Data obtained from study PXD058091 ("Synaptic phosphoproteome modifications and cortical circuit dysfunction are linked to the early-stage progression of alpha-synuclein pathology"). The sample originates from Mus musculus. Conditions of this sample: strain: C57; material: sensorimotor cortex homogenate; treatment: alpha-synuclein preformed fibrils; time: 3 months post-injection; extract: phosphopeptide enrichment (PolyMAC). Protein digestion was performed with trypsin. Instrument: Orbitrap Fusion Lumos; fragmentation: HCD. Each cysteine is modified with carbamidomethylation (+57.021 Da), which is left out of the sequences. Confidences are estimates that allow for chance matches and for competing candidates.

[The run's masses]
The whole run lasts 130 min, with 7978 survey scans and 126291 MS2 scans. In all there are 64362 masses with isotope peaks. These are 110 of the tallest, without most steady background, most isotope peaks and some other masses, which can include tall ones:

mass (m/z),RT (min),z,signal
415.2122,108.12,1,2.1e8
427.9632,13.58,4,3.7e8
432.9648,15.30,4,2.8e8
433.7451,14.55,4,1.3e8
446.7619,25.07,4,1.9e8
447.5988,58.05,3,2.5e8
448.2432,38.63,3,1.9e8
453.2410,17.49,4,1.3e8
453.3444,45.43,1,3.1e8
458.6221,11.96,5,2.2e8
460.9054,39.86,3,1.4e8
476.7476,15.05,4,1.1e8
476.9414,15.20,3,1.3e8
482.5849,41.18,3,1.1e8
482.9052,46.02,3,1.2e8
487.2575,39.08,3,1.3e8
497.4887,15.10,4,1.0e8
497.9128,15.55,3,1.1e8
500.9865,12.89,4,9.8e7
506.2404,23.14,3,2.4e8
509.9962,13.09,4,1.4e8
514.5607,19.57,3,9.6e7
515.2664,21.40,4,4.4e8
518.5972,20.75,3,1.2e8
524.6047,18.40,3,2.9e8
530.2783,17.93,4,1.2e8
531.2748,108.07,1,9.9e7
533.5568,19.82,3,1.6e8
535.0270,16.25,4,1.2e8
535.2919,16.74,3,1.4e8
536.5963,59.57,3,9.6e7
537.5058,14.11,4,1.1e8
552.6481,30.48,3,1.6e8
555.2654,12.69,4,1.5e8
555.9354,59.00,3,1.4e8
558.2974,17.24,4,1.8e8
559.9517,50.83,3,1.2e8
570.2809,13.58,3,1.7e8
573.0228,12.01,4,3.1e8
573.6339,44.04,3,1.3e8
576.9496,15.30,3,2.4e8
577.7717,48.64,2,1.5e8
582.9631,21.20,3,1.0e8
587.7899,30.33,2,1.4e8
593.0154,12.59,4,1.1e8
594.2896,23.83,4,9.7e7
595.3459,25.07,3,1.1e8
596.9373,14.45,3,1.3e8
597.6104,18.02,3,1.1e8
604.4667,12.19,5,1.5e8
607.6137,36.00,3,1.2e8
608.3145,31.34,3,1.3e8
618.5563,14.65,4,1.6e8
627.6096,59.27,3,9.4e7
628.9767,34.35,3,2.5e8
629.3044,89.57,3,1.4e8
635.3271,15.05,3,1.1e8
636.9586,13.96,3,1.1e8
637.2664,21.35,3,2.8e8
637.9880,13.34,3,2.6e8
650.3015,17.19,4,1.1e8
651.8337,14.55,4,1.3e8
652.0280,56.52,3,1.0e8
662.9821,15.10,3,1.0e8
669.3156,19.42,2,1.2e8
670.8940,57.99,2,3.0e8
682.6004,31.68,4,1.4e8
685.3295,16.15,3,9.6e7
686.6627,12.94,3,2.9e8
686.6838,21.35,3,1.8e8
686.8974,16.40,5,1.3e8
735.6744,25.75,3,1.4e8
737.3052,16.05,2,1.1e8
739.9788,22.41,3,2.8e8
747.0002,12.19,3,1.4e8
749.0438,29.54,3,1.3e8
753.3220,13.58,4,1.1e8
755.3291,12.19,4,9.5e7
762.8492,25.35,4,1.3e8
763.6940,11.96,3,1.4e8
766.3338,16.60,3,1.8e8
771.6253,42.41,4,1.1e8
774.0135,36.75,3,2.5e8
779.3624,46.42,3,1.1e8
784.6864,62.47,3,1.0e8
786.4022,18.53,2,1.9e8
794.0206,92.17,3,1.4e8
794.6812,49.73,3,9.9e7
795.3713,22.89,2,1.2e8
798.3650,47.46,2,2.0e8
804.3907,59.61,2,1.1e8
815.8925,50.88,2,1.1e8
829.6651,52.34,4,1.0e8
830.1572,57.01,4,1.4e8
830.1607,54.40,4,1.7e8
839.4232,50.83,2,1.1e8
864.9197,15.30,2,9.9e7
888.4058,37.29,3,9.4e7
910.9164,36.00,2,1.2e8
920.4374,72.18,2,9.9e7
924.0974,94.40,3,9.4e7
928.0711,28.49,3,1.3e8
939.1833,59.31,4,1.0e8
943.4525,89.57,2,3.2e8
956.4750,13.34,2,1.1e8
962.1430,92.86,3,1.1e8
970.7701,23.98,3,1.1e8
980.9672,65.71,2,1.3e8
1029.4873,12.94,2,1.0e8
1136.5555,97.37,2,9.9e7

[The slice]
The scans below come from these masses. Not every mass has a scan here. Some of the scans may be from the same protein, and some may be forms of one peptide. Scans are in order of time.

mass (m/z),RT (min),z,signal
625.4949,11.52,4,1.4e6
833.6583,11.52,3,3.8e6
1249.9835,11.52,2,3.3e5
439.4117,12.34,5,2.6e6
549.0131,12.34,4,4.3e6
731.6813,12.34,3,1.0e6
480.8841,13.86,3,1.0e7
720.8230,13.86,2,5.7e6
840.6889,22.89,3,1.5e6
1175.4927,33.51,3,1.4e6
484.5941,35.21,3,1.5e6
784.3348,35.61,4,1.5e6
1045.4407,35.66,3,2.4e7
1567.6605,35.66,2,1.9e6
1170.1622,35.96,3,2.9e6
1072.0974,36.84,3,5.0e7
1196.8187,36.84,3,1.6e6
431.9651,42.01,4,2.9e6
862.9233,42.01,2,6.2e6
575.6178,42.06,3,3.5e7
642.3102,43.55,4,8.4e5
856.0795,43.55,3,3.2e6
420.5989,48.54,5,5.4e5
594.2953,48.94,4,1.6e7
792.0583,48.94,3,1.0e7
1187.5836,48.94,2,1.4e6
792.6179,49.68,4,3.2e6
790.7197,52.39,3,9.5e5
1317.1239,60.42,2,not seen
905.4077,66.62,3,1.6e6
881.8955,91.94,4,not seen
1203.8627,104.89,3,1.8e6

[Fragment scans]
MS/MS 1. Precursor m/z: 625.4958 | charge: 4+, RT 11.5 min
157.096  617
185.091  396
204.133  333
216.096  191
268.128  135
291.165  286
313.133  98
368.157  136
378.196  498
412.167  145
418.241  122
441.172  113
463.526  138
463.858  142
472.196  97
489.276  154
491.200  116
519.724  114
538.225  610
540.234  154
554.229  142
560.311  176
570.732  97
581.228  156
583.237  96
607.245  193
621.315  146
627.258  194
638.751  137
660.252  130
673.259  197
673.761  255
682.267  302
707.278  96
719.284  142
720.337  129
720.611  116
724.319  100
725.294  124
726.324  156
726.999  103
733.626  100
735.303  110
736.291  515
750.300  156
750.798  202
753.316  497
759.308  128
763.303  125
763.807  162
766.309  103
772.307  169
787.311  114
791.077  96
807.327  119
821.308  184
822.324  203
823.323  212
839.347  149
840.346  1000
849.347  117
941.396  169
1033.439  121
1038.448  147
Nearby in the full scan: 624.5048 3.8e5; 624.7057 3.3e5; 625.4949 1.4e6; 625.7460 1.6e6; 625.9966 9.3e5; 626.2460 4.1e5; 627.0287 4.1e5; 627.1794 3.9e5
First choice: SPTSDHVN(deam)GHCT(ph)SPTSQSCSSGK (prob. 0.90)
Protein: Syntaxin-binding protein 5-like (Stxbp5l, Q5DQR4)
Assigned peaks:
- 204.133: y2
- 291.165: y3
- 378.196: y4
- 538.225: y5
- 753.316: y7
- 840.346: y8
- 941.396: y9
- 1038.448: y10
- 519.724: y10++
- 185.091: b2
- 313.133: b6++
- 724.319: b7
- 839.347: b8
- 1033.439: b10
- 735.303: y7-H2O
- 736.291: y7-NH3
- 368.157: y7-H2O++
- 823.323: y8-NH3
- 412.167: y8-NH3++
- 268.128: b3-H2O
- 607.245: b6-H2O
- 822.324: b8-NH3
- 638.751: b12-H3PO4++
- 682.267: b13-H3PO4++
- 821.308: b15-H2O++
- 157.096: a2
- 216.096: int(SQ)
- 441.172: int(TSDH)

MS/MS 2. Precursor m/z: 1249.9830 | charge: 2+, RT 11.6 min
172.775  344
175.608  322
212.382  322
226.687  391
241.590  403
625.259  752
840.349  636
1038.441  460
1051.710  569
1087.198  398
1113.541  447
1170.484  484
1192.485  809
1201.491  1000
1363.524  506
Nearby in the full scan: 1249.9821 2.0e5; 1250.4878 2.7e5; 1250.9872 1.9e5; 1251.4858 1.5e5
First choice: SPTSDHVN(deam)GHCT(ph)SPTSQSCSSGK (prob. 0.40); SPTSDHVNGHCTS(ph)PTSQSCSSGK selected as M+1 (prob. 0.15); S(ph)PTSDHVNGHCTSPTSQSCSSGK selected as M+1 (prob. 0.05)
Protein: Syntaxin-binding protein 5-like (Stxbp5l, Q5DQR4), if the peptide is right
Assigned peaks (best match):
- 840.349: y8
- 1038.441: y10
- 625.259: b6
- 1363.524: b13-H3PO4

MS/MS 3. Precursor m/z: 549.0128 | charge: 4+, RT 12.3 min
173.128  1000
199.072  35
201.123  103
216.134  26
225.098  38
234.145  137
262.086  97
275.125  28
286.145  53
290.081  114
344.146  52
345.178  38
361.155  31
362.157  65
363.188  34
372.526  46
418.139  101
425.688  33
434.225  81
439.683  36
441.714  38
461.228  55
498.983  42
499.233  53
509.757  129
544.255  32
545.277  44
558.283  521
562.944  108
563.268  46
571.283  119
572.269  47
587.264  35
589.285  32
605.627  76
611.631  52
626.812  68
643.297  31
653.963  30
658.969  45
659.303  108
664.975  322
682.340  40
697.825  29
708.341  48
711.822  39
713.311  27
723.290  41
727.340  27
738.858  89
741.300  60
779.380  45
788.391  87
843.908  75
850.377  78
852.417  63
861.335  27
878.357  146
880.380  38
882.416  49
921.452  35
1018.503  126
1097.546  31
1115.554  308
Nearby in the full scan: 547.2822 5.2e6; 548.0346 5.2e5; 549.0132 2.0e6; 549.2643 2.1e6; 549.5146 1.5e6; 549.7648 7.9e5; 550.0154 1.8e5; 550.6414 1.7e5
First choice: SICEQVSHHPPAAAHHAESK (prob. 0.99)
Protein: Oxysterol-binding protein 1 (Osbp, Q3B7Z2)
Assigned peaks:
- 234.145: y2
- 363.188: y3
- 434.225: y4
- 571.283: y5
- 286.145: y5++
- 708.341: y6
- 779.380: y7
- 921.452: y9
- 461.228: y9++
- 1018.503: y10
- 509.757: y10++
- 1115.554: y11
- 558.283: y11++
- 372.526: y11+++
- 626.812: y12++
- 738.858: y14++
- 788.391: y15++
- 852.417: y16++
- 611.631: y17+++
- 664.975: y18+++
- 498.983: y18++++
- 201.123: b2
- 361.155: b3
- 653.963: b18+++
- 216.134: y2-H2O
- 345.178: y3-H2O
- 1097.546: y11-H2O
- 843.908: y16-NH3++
- 173.128: a2
- 225.098: int(SH)
- 262.086: int(CE-CO)
- 275.125: int(HH)
- 290.081: int(CE)
- 344.146: int(SHH-H2O)
- 362.157: int(SHH)
- 418.139: int(CEQ)
- 499.233: y18++++ isotope

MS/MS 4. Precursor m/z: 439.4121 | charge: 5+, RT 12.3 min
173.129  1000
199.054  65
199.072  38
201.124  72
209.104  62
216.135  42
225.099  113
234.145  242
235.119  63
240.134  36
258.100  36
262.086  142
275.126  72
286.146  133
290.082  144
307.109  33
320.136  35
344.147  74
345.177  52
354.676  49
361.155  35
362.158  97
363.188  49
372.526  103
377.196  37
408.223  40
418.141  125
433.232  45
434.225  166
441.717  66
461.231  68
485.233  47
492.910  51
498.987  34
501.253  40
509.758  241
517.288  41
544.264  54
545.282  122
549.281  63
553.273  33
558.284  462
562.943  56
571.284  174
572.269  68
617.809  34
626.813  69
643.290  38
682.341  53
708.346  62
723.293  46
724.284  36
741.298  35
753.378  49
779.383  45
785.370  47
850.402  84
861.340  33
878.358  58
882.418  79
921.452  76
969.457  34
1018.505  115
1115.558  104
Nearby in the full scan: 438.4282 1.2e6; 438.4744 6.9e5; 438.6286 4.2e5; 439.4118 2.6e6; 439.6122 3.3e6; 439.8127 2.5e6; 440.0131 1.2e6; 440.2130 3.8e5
The same neutral mass as scan 3, at another charge and at about the same time. Shared peaks include scan 3's y9, y9++, y10, y10++, y11, y11++, y11+++ and y12++.
First choice: SICEQVSHHPPAAAHHAESK (prob. 0.99)
Protein: Oxysterol-binding protein 1 (Osbp, Q3B7Z2)
Assigned peaks:
- 234.145: y2
- 363.188: y3
- 434.225: y4
- 571.284: y5
- 286.146: y5++
- 708.346: y6
- 354.676: y6++
- 779.383: y7
- 921.452: y9
- 461.231: y9++
- 1018.505: y10
- 509.758: y10++
- 1115.558: y11
- 558.284: y11++
- 372.526: y11+++
- 626.813: y12++
- 492.910: y14+++
- 201.124: b2
- 361.155: b3
- 216.135: y2-H2O
- 345.177: y3-H2O
- 209.104: y4-NH3++
- 553.273: y5-H2O
- 549.281: y11-H2O++
- 617.809: y12-H2O++
- 173.129: a2
- 225.099: int(SH)
- 235.119: int(HP)
- 240.134: int(PAA)
- 262.086: int(CE-CO)
- 275.126: int(HH)
- 290.082: int(CE)
- 344.147: int(SHH-H2O)
- 362.158: int(SHH)
- 408.223: int(PPAAA)
- 418.141: int(CEQ)
- 545.282: int(PPAAAH)

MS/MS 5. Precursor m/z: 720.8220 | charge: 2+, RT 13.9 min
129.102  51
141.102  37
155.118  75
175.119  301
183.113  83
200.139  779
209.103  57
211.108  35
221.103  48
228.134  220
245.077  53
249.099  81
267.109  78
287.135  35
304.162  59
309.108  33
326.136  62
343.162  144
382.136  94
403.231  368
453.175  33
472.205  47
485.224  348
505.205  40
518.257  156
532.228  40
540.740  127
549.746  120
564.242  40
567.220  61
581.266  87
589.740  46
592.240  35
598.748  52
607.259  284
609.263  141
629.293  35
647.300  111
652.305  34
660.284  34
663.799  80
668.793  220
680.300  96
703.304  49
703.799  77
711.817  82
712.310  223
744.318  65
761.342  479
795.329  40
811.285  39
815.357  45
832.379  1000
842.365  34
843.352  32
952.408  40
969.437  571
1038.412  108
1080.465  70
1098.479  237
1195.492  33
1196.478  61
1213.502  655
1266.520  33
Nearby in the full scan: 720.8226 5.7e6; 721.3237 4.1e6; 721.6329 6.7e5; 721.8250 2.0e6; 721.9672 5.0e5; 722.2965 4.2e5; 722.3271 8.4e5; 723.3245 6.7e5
First choice: NIDEHANEDVER (prob. 0.99)
Protein: Ras-related protein Rab-10 (Rab10, P61027)
Assigned peaks:
- 175.119: y1
- 304.162: y2
- 403.231: y3
- 518.257: y4
- 647.300: y5
- 761.342: y6
- 832.379: y7
- 969.437: y8
- 485.224: y8++
- 1098.479: y9
- 549.746: y9++
- 1213.502: y10
- 607.259: y10++
- 663.799: y11++
- 228.134: b2
- 343.162: b3
- 472.205: b4
- 609.263: b5
- 680.300: b6
- 1038.412: b9
- 1266.520: b11
- 287.135: y2-NH3
- 629.293: y5-H2O
- 744.318: y6-NH3
- 815.357: y7-NH3
- 952.408: y8-NH3
- 1080.465: y9-H2O
- 540.740: y9-H2O++
- 1195.492: y10-H2O
- 1196.478: y10-NH3
- 598.748: y10-NH3++
- 211.108: b2-NH3
- 326.136: b3-NH3
- 592.240: b5-NH3
- 200.139: a2
- 581.266: a5
- 652.305: a6
- 711.817: precursor-H2O++
- 712.310: precursor-NH3++
- 209.103: int(HA)
- 245.077: int(DE)
- 249.099: int(EH-H2O)
- 267.109: int(EH)
- 382.136: int(DEH)
- 453.175: int(DEHA)

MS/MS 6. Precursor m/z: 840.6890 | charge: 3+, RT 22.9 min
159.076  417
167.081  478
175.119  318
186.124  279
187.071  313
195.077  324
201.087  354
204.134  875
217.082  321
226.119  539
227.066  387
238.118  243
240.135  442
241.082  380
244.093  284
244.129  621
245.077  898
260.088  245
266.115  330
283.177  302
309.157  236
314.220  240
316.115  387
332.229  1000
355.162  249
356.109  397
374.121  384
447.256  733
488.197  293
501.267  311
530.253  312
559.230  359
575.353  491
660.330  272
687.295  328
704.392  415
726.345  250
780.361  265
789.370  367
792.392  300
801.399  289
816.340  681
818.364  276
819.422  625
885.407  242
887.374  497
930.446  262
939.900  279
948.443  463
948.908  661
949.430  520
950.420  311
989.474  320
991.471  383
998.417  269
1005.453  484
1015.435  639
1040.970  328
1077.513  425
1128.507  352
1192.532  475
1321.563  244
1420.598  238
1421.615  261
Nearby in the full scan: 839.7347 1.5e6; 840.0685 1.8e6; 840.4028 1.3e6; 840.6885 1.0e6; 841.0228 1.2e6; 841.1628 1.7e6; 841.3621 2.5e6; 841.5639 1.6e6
First choice: GLFGGS(ph)GQTFDREELFGEAS(ph)AGK (prob. 0.45); GLFGGSGQT(ph)FDREELFGEAS(ph)AGK (prob. 0.10)
Protein: Syntaxin-binding protein 5-like (Stxbp5l, Q5DQR4), if the peptide is right
Assigned peaks (best match):
- 204.134: y2
- 687.295: y12++
- 818.364: y14++
- 939.900: b17++
- 186.124: y2-H2O

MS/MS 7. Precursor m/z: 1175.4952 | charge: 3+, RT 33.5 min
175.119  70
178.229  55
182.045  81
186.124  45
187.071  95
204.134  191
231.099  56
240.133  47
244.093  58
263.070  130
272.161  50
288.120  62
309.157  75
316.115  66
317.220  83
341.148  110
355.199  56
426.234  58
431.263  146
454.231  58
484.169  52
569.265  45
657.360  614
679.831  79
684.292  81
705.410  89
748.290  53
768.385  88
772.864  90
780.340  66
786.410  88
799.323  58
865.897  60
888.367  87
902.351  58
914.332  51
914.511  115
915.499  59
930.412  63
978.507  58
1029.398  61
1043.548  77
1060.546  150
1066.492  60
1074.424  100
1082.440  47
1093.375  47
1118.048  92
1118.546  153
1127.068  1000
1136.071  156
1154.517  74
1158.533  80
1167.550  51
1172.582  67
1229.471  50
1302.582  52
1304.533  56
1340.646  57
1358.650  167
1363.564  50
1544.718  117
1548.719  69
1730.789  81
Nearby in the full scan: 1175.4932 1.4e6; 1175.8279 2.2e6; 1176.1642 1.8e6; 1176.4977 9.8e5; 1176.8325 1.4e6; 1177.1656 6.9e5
First choice: DM(ox)KGGQDDDDAETGLTEGEGEGEEEKEPENLGK (prob. 0.90)
Protein: Synaptotagmin-2 (Syt2, P46097)
Assigned peaks:
- 204.134: y2
- 317.220: y3
- 431.263: y4
- 657.360: y6
- 786.410: y7
- 914.511: y8
- 1043.548: y9
- 1172.582: y10
- 1358.650: y12
- 679.831: y12++
- 1544.718: y14
- 772.864: y14++
- 1730.789: y16
- 865.897: y16++
- 930.412: y17++
- 263.070: b2
- 748.290: b7
- 1093.375: b10
- 186.124: y2-H2O
- 768.385: y7-H2O
- 1340.646: y12-H2O
- 799.323: b8-CH4SO
- 244.093: int(GEG)
- 272.161: int(TGL)
- 288.120: int(ETG)
- 316.115: int(DAE)
- 341.148: int(PEN)
- 355.199: int(KEP)
- 454.231: int(PENL)

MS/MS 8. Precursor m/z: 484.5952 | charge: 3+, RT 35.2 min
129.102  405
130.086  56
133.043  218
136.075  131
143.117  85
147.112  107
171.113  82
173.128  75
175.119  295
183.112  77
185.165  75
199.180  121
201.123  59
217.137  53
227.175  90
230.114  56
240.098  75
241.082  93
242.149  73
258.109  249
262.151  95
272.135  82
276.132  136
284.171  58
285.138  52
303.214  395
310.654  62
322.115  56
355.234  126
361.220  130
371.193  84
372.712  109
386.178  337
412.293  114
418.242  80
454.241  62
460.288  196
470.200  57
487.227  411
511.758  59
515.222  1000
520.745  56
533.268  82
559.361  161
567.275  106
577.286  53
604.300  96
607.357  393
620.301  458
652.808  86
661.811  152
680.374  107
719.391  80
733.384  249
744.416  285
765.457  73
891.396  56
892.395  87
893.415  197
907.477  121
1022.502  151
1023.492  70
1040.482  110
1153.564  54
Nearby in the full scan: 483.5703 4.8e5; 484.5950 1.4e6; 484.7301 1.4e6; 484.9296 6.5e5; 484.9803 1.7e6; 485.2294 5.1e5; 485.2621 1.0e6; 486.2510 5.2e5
First choice: KAVLFCLSDDKR (prob. 0.99)
Protein: Cofilin-2 (Cfl2, P45591)
Assigned peaks:
- 175.119: y1
- 303.214: y2
- 418.242: y3
- 533.268: y4
- 620.301: y5
- 310.654: y5++
- 733.384: y6
- 893.415: y7
- 1040.482: y8
- 520.745: y8++
- 1153.564: y9
- 577.286: y9++
- 412.293: b4
- 559.361: b5
- 719.391: b6
- 183.112: b2-NH3
- 133.043: imm C(cam)
Another precursor seems to contribute: RDNEVDGQDYHFVVSR (4+), giving y2 262.151, b2 272.135, y3 361.220, b3 386.178, y4 460.288, b4 515.222, y5 607.357, y6 744.416, y7 907.477, y8 1022.502

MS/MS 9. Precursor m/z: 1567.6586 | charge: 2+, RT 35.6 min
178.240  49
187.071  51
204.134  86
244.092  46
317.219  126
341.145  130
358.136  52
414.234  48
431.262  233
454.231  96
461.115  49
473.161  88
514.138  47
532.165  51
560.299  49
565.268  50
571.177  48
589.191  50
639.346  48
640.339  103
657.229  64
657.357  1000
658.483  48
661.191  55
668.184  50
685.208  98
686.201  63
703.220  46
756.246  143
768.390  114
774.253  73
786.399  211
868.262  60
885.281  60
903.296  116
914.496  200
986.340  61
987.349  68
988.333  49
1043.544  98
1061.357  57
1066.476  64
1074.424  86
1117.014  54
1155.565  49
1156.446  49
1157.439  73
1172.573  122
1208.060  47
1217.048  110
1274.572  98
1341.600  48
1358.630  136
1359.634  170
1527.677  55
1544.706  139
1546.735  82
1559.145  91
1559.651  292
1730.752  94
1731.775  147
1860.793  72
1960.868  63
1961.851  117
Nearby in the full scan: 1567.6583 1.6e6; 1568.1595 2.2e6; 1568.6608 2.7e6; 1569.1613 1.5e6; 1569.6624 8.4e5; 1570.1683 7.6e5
Against scan 7, this peptide measures about 390.16 Da lighter. The peaks in common include scan 7's y6, y7, y8, y9, y10, y12, y14 and y16. Shifted by that mass: that scan's b7 to 358.136 (b4 here), b10 to 703.220 (b7 here).
First choice: GGQDDDDAETGLTEGEGEGEEEKEPENLGK (prob. 0.99)
Protein: Synaptotagmin-2 (Syt2, P46097)
Assigned peaks:
- 204.134: y2
- 317.219: y3
- 431.262: y4
- 560.299: y5
- 657.357: y6
- 786.399: y7
- 914.496: y8
- 1043.544: y9
- 1172.573: y10
- 1358.630: y12
- 1544.706: y14
- 1730.752: y16
- 1960.868: y18
- 358.136: b4
- 473.161: b5
- 703.220: b7
- 774.253: b8
- 903.296: b9
- 1061.357: b11
- 414.234: y4-NH3
- 639.346: y6-H2O
- 640.339: y6-NH3
- 768.390: y7-H2O
- 1155.565: y10-NH3
- 1341.600: y12-NH3
- 1527.677: y14-NH3
- 685.208: b7-H2O
- 756.246: b8-H2O
- 885.281: b9-H2O
- 986.340: b10-H2O
- 1156.446: b12-H2O
- 1559.145: precursor-NH3++
- 187.071: int(DA)
- 244.092: int(QD)
- 341.145: int(PEN)
- 454.231: int(PENL)
- 461.115: int(DDDD)
- 987.349: b10-H2O isotope
- 1359.634: y12 isotope
- 1559.651: precursor-NH3++ isotope

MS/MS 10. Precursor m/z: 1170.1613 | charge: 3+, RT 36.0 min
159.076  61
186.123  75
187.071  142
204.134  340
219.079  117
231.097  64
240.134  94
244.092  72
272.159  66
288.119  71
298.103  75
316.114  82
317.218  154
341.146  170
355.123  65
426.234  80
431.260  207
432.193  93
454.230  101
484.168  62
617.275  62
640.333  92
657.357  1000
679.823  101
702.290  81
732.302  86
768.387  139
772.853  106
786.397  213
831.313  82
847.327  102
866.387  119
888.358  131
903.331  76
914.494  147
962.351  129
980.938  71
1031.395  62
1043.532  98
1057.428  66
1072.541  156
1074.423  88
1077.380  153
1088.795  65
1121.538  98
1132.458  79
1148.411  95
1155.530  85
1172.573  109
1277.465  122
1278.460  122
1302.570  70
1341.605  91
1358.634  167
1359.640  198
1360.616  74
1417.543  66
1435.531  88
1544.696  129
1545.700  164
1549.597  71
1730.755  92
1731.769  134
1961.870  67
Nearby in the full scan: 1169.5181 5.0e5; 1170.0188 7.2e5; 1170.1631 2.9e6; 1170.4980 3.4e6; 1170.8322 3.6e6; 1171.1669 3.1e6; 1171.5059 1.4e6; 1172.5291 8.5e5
Compared with scan 7, the neutral mass is about 16.00 Da lighter. Recurring here: scan 7's y8, y9, y10, y12, y12++, y14, y14++ and y16. Shifted by that mass: scan 7's b7 to 732.302, b10 to 1077.380.
First choice: DMKGGQDDDDAETGLTEGEGEGEEEKEPENLGK (prob. 0.99)
Protein: Synaptotagmin-2 (Syt2, P46097)
Assigned peaks:
- 204.134: y2
- 317.218: y3
- 431.260: y4
- 657.357: y6
- 786.397: y7
- 914.494: y8
- 1043.532: y9
- 1172.573: y10
- 1358.634: y12
- 679.823: y12++
- 1544.696: y14
- 772.853: y14++
- 1730.755: y16
- 980.938: y18++
- 432.193: b4
- 617.275: b6
- 732.302: b7
- 847.327: b8
- 962.351: b9
- 1077.380: b10
- 1148.411: b11
- 1277.465: b12
- 1435.531: b14
- 186.123: y2-H2O
- 640.333: y6-NH3
- 768.387: y7-H2O
- 1155.530: y10-NH3
- 1341.605: y12-NH3
- 1417.543: b14-H2O
- 219.079: a2
- 159.076: int(TG)
- 187.071: int(DA)
- 231.097: int(ET)
- 244.092: int(QD)
- 272.159: int(TGL)
- 288.119: int(ETG)
- 298.103: int(DAE-H2O)
- 316.114: int(DAE)
- 341.146: int(PEN)
- 454.230: int(PENL)
- 1278.460: b12 isotope
- 1359.640: y12 isotope
- 1545.700: y14 isotope
- 1731.769: y16 isotope

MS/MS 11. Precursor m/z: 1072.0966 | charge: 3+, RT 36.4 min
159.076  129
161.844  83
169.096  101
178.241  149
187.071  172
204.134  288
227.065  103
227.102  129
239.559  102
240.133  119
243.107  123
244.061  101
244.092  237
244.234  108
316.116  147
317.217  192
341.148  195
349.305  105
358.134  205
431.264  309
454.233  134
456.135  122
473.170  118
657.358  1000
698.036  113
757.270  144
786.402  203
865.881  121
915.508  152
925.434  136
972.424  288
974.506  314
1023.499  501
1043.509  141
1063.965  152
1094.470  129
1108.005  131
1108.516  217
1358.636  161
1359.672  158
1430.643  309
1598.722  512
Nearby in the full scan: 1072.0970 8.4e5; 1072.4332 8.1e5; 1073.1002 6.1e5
First choice: GGQDDDDAET(ph)GLTEGEGEGEEEKEPENLGK (prob. 0.45); GGQDDDDAETGLT(ph)EGEGEGEEEKEPENLGK (prob. 0.40)
Protein: Synaptotagmin-2 (Syt2, P46097)
Assigned peaks (best match):
- 204.134: y2
- 317.217: y3
- 431.264: y4
- 657.358: y6
- 786.402: y7
- 1358.636: y12
- 865.881: y16++
- 243.107: b3
- 358.134: b4
- 473.170: b5
- 972.424: y18-NH3++
- 456.135: b5-NH3
- 244.092: int(GEG)
- 316.116: int(DAE)

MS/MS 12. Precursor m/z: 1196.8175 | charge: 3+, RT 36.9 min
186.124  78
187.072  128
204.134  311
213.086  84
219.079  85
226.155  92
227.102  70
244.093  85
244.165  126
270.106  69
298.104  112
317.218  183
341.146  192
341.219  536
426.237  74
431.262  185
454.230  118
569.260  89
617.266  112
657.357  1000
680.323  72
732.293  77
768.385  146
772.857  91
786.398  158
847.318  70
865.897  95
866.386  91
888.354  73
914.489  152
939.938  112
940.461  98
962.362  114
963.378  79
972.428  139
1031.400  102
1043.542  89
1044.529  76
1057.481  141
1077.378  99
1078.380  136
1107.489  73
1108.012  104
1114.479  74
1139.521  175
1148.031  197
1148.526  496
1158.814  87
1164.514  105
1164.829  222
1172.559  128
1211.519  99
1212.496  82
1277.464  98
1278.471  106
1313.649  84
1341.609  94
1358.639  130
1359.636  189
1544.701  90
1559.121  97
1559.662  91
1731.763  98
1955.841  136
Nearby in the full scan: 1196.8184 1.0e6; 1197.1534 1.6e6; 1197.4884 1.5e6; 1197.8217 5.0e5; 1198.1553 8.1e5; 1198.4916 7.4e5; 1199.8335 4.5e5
Against scan 10, this peptide measures about 79.97 Da heavier. Recurring here: scan 10's y6, y7, y8, y9, y10, y12, y14 and y14++.
First choice: DMKGGQDDDDAET(ph)GLTEGEGEGEEEKEPENLGK (prob. 0.50); DMKGGQDDDDAETGLT(ph)EGEGEGEEEKEPENLGK (prob. 0.45)
Protein: Synaptotagmin-2 (Syt2, P46097)
Assigned peaks (best match):
- 204.134: y2
- 317.218: y3
- 431.262: y4
- 657.357: y6
- 786.398: y7
- 914.489: y8
- 1043.542: y9
- 1172.559: y10
- 1358.639: y12
- 1544.701: y14
- 772.857: y14++
- 865.897: y16++
- 617.266: b6
- 732.293: b7
- 847.318: b8
- 962.362: b9
- 1077.378: b10
- 1277.464: b12
- 186.124: y2-H2O
- 768.385: y7-H2O
- 1341.609: y12-NH3
- 972.428: y18-NH3++
- 1057.481: y20-NH3++
- 1107.489: y21-H3PO4++
- 1212.496: y22-NH3++
- 219.079: a2
- 187.072: int(DA)
- 227.102: int(EP)
- 244.093: int(QD)
- 341.146: int(PEN)
- 454.230: int(PENL)
- 1278.471: b12 isotope
- 1359.636: y12 isotope

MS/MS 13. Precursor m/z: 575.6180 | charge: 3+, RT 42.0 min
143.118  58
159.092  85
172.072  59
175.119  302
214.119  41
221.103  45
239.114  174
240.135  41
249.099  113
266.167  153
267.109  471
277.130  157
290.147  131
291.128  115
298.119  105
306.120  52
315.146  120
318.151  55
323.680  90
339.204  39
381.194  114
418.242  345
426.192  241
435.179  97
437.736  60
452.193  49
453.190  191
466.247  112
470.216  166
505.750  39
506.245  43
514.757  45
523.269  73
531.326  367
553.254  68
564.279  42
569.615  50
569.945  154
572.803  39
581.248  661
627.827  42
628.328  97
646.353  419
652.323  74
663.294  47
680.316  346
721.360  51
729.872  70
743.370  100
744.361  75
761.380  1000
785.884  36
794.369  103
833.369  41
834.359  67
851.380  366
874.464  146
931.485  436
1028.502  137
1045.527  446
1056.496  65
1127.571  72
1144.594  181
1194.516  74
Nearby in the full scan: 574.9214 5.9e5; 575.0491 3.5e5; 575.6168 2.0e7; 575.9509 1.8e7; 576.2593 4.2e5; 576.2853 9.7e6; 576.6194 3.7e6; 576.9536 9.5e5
First choice: HEWQVNGLDDIKDR (prob. 0.99)
Protein: Cofilin-2 (Cfl2, P45591)
Assigned peaks:
- 175.119: y1
- 290.147: y2
- 418.242: y3
- 531.326: y4
- 266.167: y4++
- 646.353: y5
- 323.680: y5++
- 761.380: y6
- 381.194: y6++
- 874.464: y7
- 437.736: y7++
- 931.485: y8
- 466.247: y8++
- 1045.527: y9
- 523.269: y9++
- 1144.594: y10
- 572.803: y10++
- 729.872: y12++
- 267.109: b2
- 453.190: b3
- 581.248: b4
- 291.128: b4++
- 680.316: b5
- 851.380: b7
- 426.192: b7++
- 1194.516: b10
- 743.370: y6-H2O
- 1028.502: y9-NH3
- 514.757: y9-NH3++
- 1127.571: y10-NH3
- 627.827: y11-H2O++
- 721.360: y12-NH3++
- 785.884: y13-NH3++
- 249.099: b2-H2O
- 435.179: b3-H2O
- 663.294: b5-NH3
- 833.369: b7-H2O
- 834.359: b7-NH3
- 239.114: a2
- 553.254: a4
- 652.323: a5
- 569.615: precursor-H2O+++
- 569.945: precursor-NH3+++
- 172.072: int(NG)
- 214.119: int(VN)
- 315.146: int(WQ)
- 159.092: imm W

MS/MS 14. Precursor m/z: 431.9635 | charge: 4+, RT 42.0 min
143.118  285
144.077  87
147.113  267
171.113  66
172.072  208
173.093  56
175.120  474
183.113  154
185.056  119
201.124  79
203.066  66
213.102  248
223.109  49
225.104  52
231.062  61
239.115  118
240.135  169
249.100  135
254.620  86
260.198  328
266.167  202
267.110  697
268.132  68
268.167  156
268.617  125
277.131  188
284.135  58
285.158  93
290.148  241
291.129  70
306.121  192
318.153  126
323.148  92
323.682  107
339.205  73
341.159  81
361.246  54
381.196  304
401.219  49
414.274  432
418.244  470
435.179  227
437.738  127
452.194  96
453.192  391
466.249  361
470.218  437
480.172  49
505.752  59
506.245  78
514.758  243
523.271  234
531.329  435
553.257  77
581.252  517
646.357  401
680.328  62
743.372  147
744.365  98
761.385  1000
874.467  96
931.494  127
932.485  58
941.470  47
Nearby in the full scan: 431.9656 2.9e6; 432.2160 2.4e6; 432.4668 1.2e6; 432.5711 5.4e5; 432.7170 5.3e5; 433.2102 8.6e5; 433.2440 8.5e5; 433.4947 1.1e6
Same neutral mass as scan 13, in a different charge state and at about the same time. Shared peaks include that scan's y5++, y6, y6++, y7, y7++, y8, y8++ and y9++.
First choice: HEWQVNGLDDIKDR (prob. 0.99)
Protein: Cofilin-2 (Cfl2, P45591)
Assigned peaks:
- 175.120: y1
- 290.148: y2
- 418.244: y3
- 531.329: y4
- 266.167: y4++
- 646.357: y5
- 323.682: y5++
- 761.385: y6
- 381.196: y6++
- 874.467: y7
- 437.738: y7++
- 931.494: y8
- 466.249: y8++
- 523.271: y9++
- 267.110: b2
- 453.192: b3
- 581.252: b4
- 291.129: b4++
- 401.219: y3-NH3
- 743.372: y6-H2O
- 744.365: y6-NH3
- 514.758: y9-NH3++
- 249.100: b2-H2O
- 435.179: b3-H2O
- 239.115: a2
- 553.257: a4
- 143.118: int(GL-CO)
- 144.077: int(NG-CO)
- 171.113: int(GL)
- 172.072: int(NG)
- 203.066: int(DD-CO)
- 231.062: int(DD)
- 285.158: int(NGL)

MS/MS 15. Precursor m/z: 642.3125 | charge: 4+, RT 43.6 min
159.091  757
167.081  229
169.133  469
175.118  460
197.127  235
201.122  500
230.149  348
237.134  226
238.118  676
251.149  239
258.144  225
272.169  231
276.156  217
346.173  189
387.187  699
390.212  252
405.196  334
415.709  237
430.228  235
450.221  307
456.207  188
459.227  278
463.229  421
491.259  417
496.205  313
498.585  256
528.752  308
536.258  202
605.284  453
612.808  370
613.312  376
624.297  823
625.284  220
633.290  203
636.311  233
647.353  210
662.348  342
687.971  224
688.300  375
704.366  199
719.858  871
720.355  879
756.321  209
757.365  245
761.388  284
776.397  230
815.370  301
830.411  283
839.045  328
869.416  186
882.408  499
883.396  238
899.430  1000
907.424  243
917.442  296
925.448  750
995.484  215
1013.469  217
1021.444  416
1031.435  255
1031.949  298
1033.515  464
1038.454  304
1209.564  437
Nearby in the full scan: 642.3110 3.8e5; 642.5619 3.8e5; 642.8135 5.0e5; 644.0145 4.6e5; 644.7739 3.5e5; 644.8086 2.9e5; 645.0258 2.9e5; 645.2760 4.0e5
First choice: KTPVKEPNSENVDISS(ph)GGGVTGWK (prob. 0.90)
Protein: Ras-related protein Rab-10 (Rab10, P61027)
Assigned peaks:
- 390.212: y3
- 491.259: y4
- 647.353: y6
- 704.366: y7
- 761.388: y8
- 230.149: b2
- 612.808: b11++
- 662.348: b12++
- 719.858: b13++
- 776.397: b14++
- 237.134: y4-H2O++
- 830.411: y9-H3PO4
- 415.709: y9-H3PO4++
- 917.442: y10-H3PO4
- 459.227: y10-H3PO4++
- 258.144: int(GVT)
- 159.091: imm W
- 613.312: b11++ isotope
- 720.355: b13++ isotope

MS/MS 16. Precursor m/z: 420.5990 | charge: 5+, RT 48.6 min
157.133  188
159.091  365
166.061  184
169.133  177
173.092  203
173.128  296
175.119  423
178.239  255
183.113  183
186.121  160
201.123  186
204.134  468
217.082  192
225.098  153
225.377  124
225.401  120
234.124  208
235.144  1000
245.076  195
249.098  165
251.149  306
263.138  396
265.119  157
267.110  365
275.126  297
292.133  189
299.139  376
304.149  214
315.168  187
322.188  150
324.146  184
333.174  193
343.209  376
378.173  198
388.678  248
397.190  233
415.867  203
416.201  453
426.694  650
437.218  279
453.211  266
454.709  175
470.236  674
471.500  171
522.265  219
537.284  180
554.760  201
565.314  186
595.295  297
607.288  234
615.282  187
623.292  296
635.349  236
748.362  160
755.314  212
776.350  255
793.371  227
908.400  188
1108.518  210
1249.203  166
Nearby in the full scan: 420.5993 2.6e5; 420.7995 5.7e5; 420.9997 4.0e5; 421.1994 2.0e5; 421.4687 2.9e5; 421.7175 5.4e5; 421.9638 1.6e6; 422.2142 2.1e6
First choice: VYYDEAIHSIDWHHEGK (prob. 0.99)
Protein: Syntaxin-binding protein 5-like (Stxbp5l, Q5DQR4)
Assigned peaks:
- 204.134: y2
- 333.174: y3
- 470.236: y4
- 607.288: y5
- 304.149: y5++
- 793.371: y6
- 397.190: y6++
- 908.400: y7
- 454.709: y7++
- 1108.518: y9
- 554.760: y9++
- 623.292: y10++
- 415.867: y10+++
- 263.138: b2
- 315.168: y3-H2O
- 453.211: y4-NH3
- 776.350: y6-NH3
- 388.678: y6-NH3++
- 235.144: a2
- 322.188: int(AIH)
- 159.091: imm W
Another precursor seems to contribute: DVHLGLPVPCHDPAR (4+), giving y1 175.119, y3 343.209, b5 522.265, y5 595.295, b6 635.349

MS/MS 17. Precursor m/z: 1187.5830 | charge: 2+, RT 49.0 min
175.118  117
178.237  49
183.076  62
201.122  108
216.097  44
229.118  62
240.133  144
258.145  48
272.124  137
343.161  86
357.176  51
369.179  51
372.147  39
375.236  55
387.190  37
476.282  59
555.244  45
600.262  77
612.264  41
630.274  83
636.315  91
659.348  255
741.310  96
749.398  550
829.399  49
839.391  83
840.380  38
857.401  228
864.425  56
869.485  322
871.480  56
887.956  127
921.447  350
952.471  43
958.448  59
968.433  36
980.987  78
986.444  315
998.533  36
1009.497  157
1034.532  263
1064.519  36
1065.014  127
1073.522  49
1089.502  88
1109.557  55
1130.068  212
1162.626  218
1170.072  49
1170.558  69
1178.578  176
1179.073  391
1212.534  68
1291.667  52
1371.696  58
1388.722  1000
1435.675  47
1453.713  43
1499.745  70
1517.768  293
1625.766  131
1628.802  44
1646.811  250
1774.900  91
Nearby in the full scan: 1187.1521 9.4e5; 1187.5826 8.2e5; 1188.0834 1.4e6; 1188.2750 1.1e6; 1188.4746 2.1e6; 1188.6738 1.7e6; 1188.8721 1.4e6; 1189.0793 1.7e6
First choice: DLQGGEKEEPEKLGDICTSLR (prob. 0.99)
Protein: Synaptotagmin-2 (Syt2, P46097)
Assigned peaks:
- 175.118: y1
- 375.236: y3
- 476.282: y4
- 636.315: y5
- 749.398: y6
- 864.425: y7
- 921.447: y8
- 1034.532: y9
- 1162.626: y10
- 1291.667: y11
- 1388.722: y12
- 1517.768: y13
- 1646.811: y14
- 1774.900: y15
- 887.956: y15++
- 952.471: y16++
- 980.987: y17++
- 1009.497: y18++
- 1073.522: y19++
- 1130.068: y20++
- 229.118: b2
- 357.176: b3
- 600.262: b6
- 857.401: b8
- 986.444: b9
- 1212.534: b11
- 1453.713: b13
- 1625.766: b15
- 1371.696: y12-NH3
- 1499.745: y13-H2O
- 1628.802: y14-H2O
- 1064.519: y19-H2O++
- 1065.014: y19-NH3++
- 839.391: b8-H2O
- 840.380: b8-NH3
- 968.433: b9-H2O
- 201.122: a2
- 958.448: a9
- 1178.578: precursor-H2O++
- 1179.073: precursor-NH3++
- 240.133: int(EK-H2O)
- 258.145: int(EK)
- 369.179: int(EKE-H2O)
- 387.190: int(EKE)

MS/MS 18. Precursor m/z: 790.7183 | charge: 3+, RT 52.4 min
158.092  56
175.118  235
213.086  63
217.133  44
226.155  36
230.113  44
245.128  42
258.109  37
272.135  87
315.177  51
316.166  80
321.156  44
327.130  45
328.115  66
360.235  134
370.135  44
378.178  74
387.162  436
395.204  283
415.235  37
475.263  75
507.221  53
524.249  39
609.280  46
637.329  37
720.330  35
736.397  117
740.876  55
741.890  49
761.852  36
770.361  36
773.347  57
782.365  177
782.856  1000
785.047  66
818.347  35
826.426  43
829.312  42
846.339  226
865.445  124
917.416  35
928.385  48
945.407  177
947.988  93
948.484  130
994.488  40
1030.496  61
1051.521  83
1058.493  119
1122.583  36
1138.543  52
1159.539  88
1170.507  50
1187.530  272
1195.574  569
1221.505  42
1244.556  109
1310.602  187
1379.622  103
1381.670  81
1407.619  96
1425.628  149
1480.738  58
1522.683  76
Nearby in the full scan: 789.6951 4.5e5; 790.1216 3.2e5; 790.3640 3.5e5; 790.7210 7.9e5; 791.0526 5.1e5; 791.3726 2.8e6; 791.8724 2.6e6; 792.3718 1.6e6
First choice: QESMPFAVVGSDKEYQVN(deam)GKR (prob. 0.99)
Protein: Neuronal-specific septin-3 (Septin3, Q9Z1S5)
Assigned peaks:
- 175.118: y1
- 360.235: y3
- 475.263: y4
- 865.445: y7
- 994.488: y8
- 1122.583: y9
- 1381.670: y12
- 1480.738: y13
- 740.876: y13++
- 947.988: y17++
- 258.109: b2
- 158.092: y1-NH3
- 327.130: b3-H2O
- 328.115: b3-NH3
- 230.113: a2
- 785.047: precursor-NH3+++
- 948.484: y17++ isotope

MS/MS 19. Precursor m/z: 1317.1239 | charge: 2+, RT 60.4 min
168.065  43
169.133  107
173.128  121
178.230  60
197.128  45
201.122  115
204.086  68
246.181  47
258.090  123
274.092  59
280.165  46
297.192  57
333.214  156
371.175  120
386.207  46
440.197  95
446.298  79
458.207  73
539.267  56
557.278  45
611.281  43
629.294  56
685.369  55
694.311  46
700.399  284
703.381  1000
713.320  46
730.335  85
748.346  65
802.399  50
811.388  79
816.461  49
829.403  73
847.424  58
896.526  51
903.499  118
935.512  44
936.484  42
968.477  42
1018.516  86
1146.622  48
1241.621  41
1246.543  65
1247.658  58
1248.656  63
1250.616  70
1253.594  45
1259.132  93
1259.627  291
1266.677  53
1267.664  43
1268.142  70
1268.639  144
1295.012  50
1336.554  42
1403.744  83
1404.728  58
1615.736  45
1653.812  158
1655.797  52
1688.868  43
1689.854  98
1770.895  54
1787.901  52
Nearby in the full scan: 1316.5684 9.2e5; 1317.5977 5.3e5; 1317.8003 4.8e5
First choice: SLSGSTNTVSS(ph)EGVTKDSIPCLSVK (prob. 0.50); SLSGSTNTVS(ph)SEGVTKDSIPCLSVK (prob. 0.45)
Protein: Syntaxin-binding protein 5-like (Stxbp5l, Q5DQR4)
Assigned peaks (best match):
- 246.181: y2
- 333.214: y3
- 446.298: y4
- 703.381: y6
- 816.461: y7
- 903.499: y8
- 1018.516: y9
- 1146.622: y10
- 1247.658: y11
- 1403.744: y13
- 201.122: b2
- 748.346: b8
- 847.424: b9
- 1615.736: b16
- 685.369: y6-H2O
- 1688.868: y16-H3PO4
- 1787.901: y17-H3PO4
- 629.294: b7-H2O
- 730.335: b8-H2O
- 829.403: b9-H2O
- 173.128: a2
- 1268.142: precursor-H3PO4++
- 258.090: int(PC)
- 371.175: int(IPC)
- 458.207: int(SIPC)
- 557.278: int(PCLSV)
- 1248.656: y11 isotope
- 1268.639: precursor-H3PO4++ isotope

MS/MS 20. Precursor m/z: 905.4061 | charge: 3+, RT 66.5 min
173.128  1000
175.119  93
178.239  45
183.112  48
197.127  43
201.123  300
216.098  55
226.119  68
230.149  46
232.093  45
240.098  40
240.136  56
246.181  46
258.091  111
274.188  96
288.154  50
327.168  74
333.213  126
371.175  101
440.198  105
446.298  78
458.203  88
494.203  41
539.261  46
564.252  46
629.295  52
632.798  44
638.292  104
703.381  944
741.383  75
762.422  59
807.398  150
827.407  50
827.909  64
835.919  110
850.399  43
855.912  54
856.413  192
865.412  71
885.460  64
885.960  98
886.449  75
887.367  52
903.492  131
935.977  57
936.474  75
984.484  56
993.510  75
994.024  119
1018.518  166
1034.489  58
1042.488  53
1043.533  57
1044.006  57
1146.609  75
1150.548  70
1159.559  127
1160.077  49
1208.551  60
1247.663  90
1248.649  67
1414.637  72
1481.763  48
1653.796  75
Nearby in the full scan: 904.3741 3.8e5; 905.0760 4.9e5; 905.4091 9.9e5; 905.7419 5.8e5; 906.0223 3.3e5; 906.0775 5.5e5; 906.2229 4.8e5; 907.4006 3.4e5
First choice: SLSGSTNTVS(ph)S(ph)EGVTKDSIPCLSVK selected as M+1 (prob. 0.20); SLSGS(ph)TNTVSS(ph)EGVTKDSIPCLSVK selected as M+1 (prob. 0.15); SLSGSTNT(ph)VSS(ph)EGVTKDSIPCLSVK selected as M+1 (prob. 0.15); SLSGST(ph)NTVSS(ph)EGVTKDSIPCLSVK selected as M+1 (prob. 0.10)
Protein: Syntaxin-binding protein 5-like (Stxbp5l, Q5DQR4), if the peptide is right
Assigned peaks (best match):
- 246.181: y2
- 333.213: y3
- 446.298: y4
- 703.381: y6
- 903.492: y8
- 1018.518: y9
- 1146.609: y10
- 1247.663: y11
- 850.399: y15++
- 201.123: b2
- 288.154: b3
- 183.112: b2-H2O
- 327.168: b4-H2O
- 629.295: b7-H2O
- 173.128: a2
- 216.098: int(TN)
- 230.149: int(TK)
- 232.093: int(SGS)
- 258.091: int(PC)
- 371.175: int(IPC)
- 458.203: int(SIPC)

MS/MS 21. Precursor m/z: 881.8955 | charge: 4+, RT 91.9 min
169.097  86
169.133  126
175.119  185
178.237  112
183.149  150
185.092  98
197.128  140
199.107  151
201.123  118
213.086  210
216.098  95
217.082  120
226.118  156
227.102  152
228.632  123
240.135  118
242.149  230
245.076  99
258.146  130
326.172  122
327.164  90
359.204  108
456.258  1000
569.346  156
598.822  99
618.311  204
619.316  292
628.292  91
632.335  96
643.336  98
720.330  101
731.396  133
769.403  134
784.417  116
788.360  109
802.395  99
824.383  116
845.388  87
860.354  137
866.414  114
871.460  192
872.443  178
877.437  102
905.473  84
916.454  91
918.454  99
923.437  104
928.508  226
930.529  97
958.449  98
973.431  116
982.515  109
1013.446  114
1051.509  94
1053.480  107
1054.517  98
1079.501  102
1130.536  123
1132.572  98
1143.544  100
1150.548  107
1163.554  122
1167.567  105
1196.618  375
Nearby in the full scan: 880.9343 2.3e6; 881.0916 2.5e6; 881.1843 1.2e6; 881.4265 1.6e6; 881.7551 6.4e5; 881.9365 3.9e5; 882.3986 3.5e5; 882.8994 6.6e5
First choice: LQCDVEDIIT(ph)PEPETS(ph)PPFPDLSSQLPPSR (prob. 0.70); LQCDVEDIIT(ph)PEPET(ph)SPPFPDLSSQLPPSR (prob. 0.10); LQCDVEDIITPEPET(ph)S(ph)PPFPDLSSQLPPSR (prob. 0.10)
Protein: Syntaxin-binding protein 5-like (Stxbp5l, Q5DQR4)
Assigned peaks (best match):
- 175.119: y1
- 359.204: y3
- 456.258: y4
- 228.632: y4++
- 569.346: y5
- 784.417: y7
- 871.460: y8
- 1196.618: y11
- 598.822: y11++
- 769.403: y14++
- 242.149: b2
- 860.354: b7
- 973.431: b8
- 326.172: int(PDL)
- 628.292: int(PDLSSQ)

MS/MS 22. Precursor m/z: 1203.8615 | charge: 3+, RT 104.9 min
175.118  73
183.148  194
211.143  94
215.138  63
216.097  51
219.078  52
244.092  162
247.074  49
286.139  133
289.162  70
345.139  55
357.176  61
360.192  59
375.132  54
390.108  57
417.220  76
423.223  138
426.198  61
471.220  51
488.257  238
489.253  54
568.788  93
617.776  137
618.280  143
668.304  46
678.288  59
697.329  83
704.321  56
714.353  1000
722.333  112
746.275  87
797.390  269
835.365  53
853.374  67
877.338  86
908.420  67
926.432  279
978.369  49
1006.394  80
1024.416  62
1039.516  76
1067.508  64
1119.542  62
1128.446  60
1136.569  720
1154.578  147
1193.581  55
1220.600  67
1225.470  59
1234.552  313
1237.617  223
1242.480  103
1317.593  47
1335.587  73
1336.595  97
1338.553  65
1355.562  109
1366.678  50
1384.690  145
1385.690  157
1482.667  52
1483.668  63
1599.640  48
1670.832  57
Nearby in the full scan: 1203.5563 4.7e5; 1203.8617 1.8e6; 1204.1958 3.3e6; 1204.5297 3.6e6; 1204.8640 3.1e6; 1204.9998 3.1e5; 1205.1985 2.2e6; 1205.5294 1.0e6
First choice: LTYSQEMCDNIQDMLGDLFTPIET(ph)PEAQNR (prob. 0.99)
Protein: Syntaxin-binding protein 5-like (Stxbp5l, Q5DQR4)
Assigned peaks:
- 175.118: y1
- 289.162: y2
- 417.220: y3
- 488.257: y4
- 714.353: y6
- 1024.416: y8
- 1234.552: y10
- 617.776: y10++
- 1335.587: y11
- 668.304: y11++
- 1482.667: y12
- 215.138: b2
- 722.333: b6
- 853.374: b7
- 1128.446: b9
- 1242.480: b10
- 1355.562: b11
- 697.329: y6-NH3
- 797.390: y7-H3PO4
- 926.432: y8-H3PO4
- 1006.394: y8-H2O
- 1039.516: y9-H3PO4
- 1136.569: y10-H3PO4
- 568.788: y10-H3PO4++
- 1237.617: y11-H3PO4
- 1317.593: y11-H2O
- 1384.690: y12-H3PO4
- 360.192: b3-H2O
- 704.321: b6-H2O
- 835.365: b7-H2O
- 1225.470: b10-NH3
- 1338.553: b11-NH3
- 183.148: int(PI-CO)
- 211.143: int(PI)
- 216.097: int(SQ)
- 219.078: int(DM-CO)
- 244.092: int(QD)
- 247.074: int(DM)
- 286.139: int(LGD)
- 345.139: int(SQE)
- 357.176: int(IQD)
- 375.132: int(QDM)
- 390.108: int(CDN)
- 426.198: int(PEAQ)
- 471.220: int(DNIQ)
- 618.280: y10++ isotope
- 1336.595: y11 isotope
- 1385.690: y12-H3PO4 isotope
- 1483.668: y12 isotope

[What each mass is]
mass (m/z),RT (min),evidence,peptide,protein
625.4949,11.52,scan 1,SPTSDHVN(deam)GHCT(ph)SPTSQSCSSGK,Stxbp5l
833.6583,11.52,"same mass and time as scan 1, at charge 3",SPTSDHVN(deam)GHCT(ph)SPTSQSCSSGK,Stxbp5l
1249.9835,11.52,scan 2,SPTSDHVN(deam)GHCT(ph)SPTSQSCSSGK (only a guess),"Stxbp5l, if the peptide is right"
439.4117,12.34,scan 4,SICEQVSHHPPAAAHHAESK,Osbp
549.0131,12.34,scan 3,SICEQVSHHPPAAAHHAESK,Osbp
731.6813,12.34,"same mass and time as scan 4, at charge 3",SICEQVSHHPPAAAHHAESK,Osbp
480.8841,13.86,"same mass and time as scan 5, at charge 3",NIDEHANEDVER,Rab10
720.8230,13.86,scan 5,NIDEHANEDVER,Rab10
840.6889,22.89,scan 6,GLFGGS(ph)GQTFDREELFGEAS(ph)AGK (only a guess),"Stxbp5l, if the peptide is right"
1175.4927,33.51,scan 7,DM(ox)KGGQDDDDAETGLTEGEGEGEEEKEPENLGK,Syt2
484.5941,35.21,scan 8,KAVLFCLSDDKR,Cfl2
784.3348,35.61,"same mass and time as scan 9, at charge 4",GGQDDDDAETGLTEGEGEGEEEKEPENLGK,Syt2
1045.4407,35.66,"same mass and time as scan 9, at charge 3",GGQDDDDAETGLTEGEGEGEEEKEPENLGK,Syt2
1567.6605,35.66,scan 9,GGQDDDDAETGLTEGEGEGEEEKEPENLGK,Syt2
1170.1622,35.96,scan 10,DMKGGQDDDDAETGLTEGEGEGEEEKEPENLGK,Syt2
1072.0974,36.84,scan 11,GGQDDDDAET(ph)GLTEGEGEGEEEKEPENLGK (site uncertain),Syt2
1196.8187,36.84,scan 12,DMKGGQDDDDAET(ph)GLTEGEGEGEEEKEPENLGK (site uncertain),Syt2
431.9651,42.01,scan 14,HEWQVNGLDDIKDR,Cfl2
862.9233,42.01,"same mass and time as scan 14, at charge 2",HEWQVNGLDDIKDR,Cfl2
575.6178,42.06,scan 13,HEWQVNGLDDIKDR,Cfl2
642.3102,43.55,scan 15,KTPVKEPNSENVDISS(ph)GGGVTGWK,Rab10
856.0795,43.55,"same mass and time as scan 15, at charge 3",KTPVKEPNSENVDISS(ph)GGGVTGWK,Rab10
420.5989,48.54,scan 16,VYYDEAIHSIDWHHEGK,Stxbp5l
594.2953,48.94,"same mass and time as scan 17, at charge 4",DLQGGEKEEPEKLGDICTSLR,Syt2
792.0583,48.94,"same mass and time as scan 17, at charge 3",DLQGGEKEEPEKLGDICTSLR,Syt2
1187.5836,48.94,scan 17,DLQGGEKEEPEKLGDICTSLR,Syt2
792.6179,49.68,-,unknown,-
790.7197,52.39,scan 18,QESMPFAVVGSDKEYQVN(deam)GKR,Septin3
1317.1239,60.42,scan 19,SLSGSTNTVSS(ph)EGVTKDSIPCLSVK (site uncertain),Stxbp5l
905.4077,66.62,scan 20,SLSGSTNTVS(ph)S(ph)EGVTKDSIPCLSVK selected as M+1 (only a guess),"Stxbp5l, if the peptide is right"
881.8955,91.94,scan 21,LQCDVEDIIT(ph)PEPETS(ph)PPFPDLSSQLPPSR (site uncertain),Stxbp5l
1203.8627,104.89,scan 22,LTYSQEMCDNIQDMLGDLFTPIET(ph)PEAQNR,Stxbp5l

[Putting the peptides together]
- Scans 1, 16, 19, 21 and 22: 5 peptides of Syntaxin-binding protein 5-like (Stxbp5l, Q5DQR4). These scans cover residues 246-262, 558-612, 745-767 and 1050-1079 of its 1185 residues. Scans 2, 6 and 20 may belong here too.
- Scans 5 and 15: 2 peptides of Ras-related protein Rab-10 (Rab10, P61027). These scans cover residues 106-117 and 173-196 of its 200 residues.
- Scans 7, 9, 10, 11, 12 and 17: 3 peptides of Synaptotagmin-2 (Syt2, P46097). These scans cover residues 113-145 and 262-282 of its 422 residues.
- Scans 8, 13 and 14: 2 peptides of Cofilin-2 (Cfl2, P45591). These scans cover residues 34-45 and 133-146 of its 166 residues.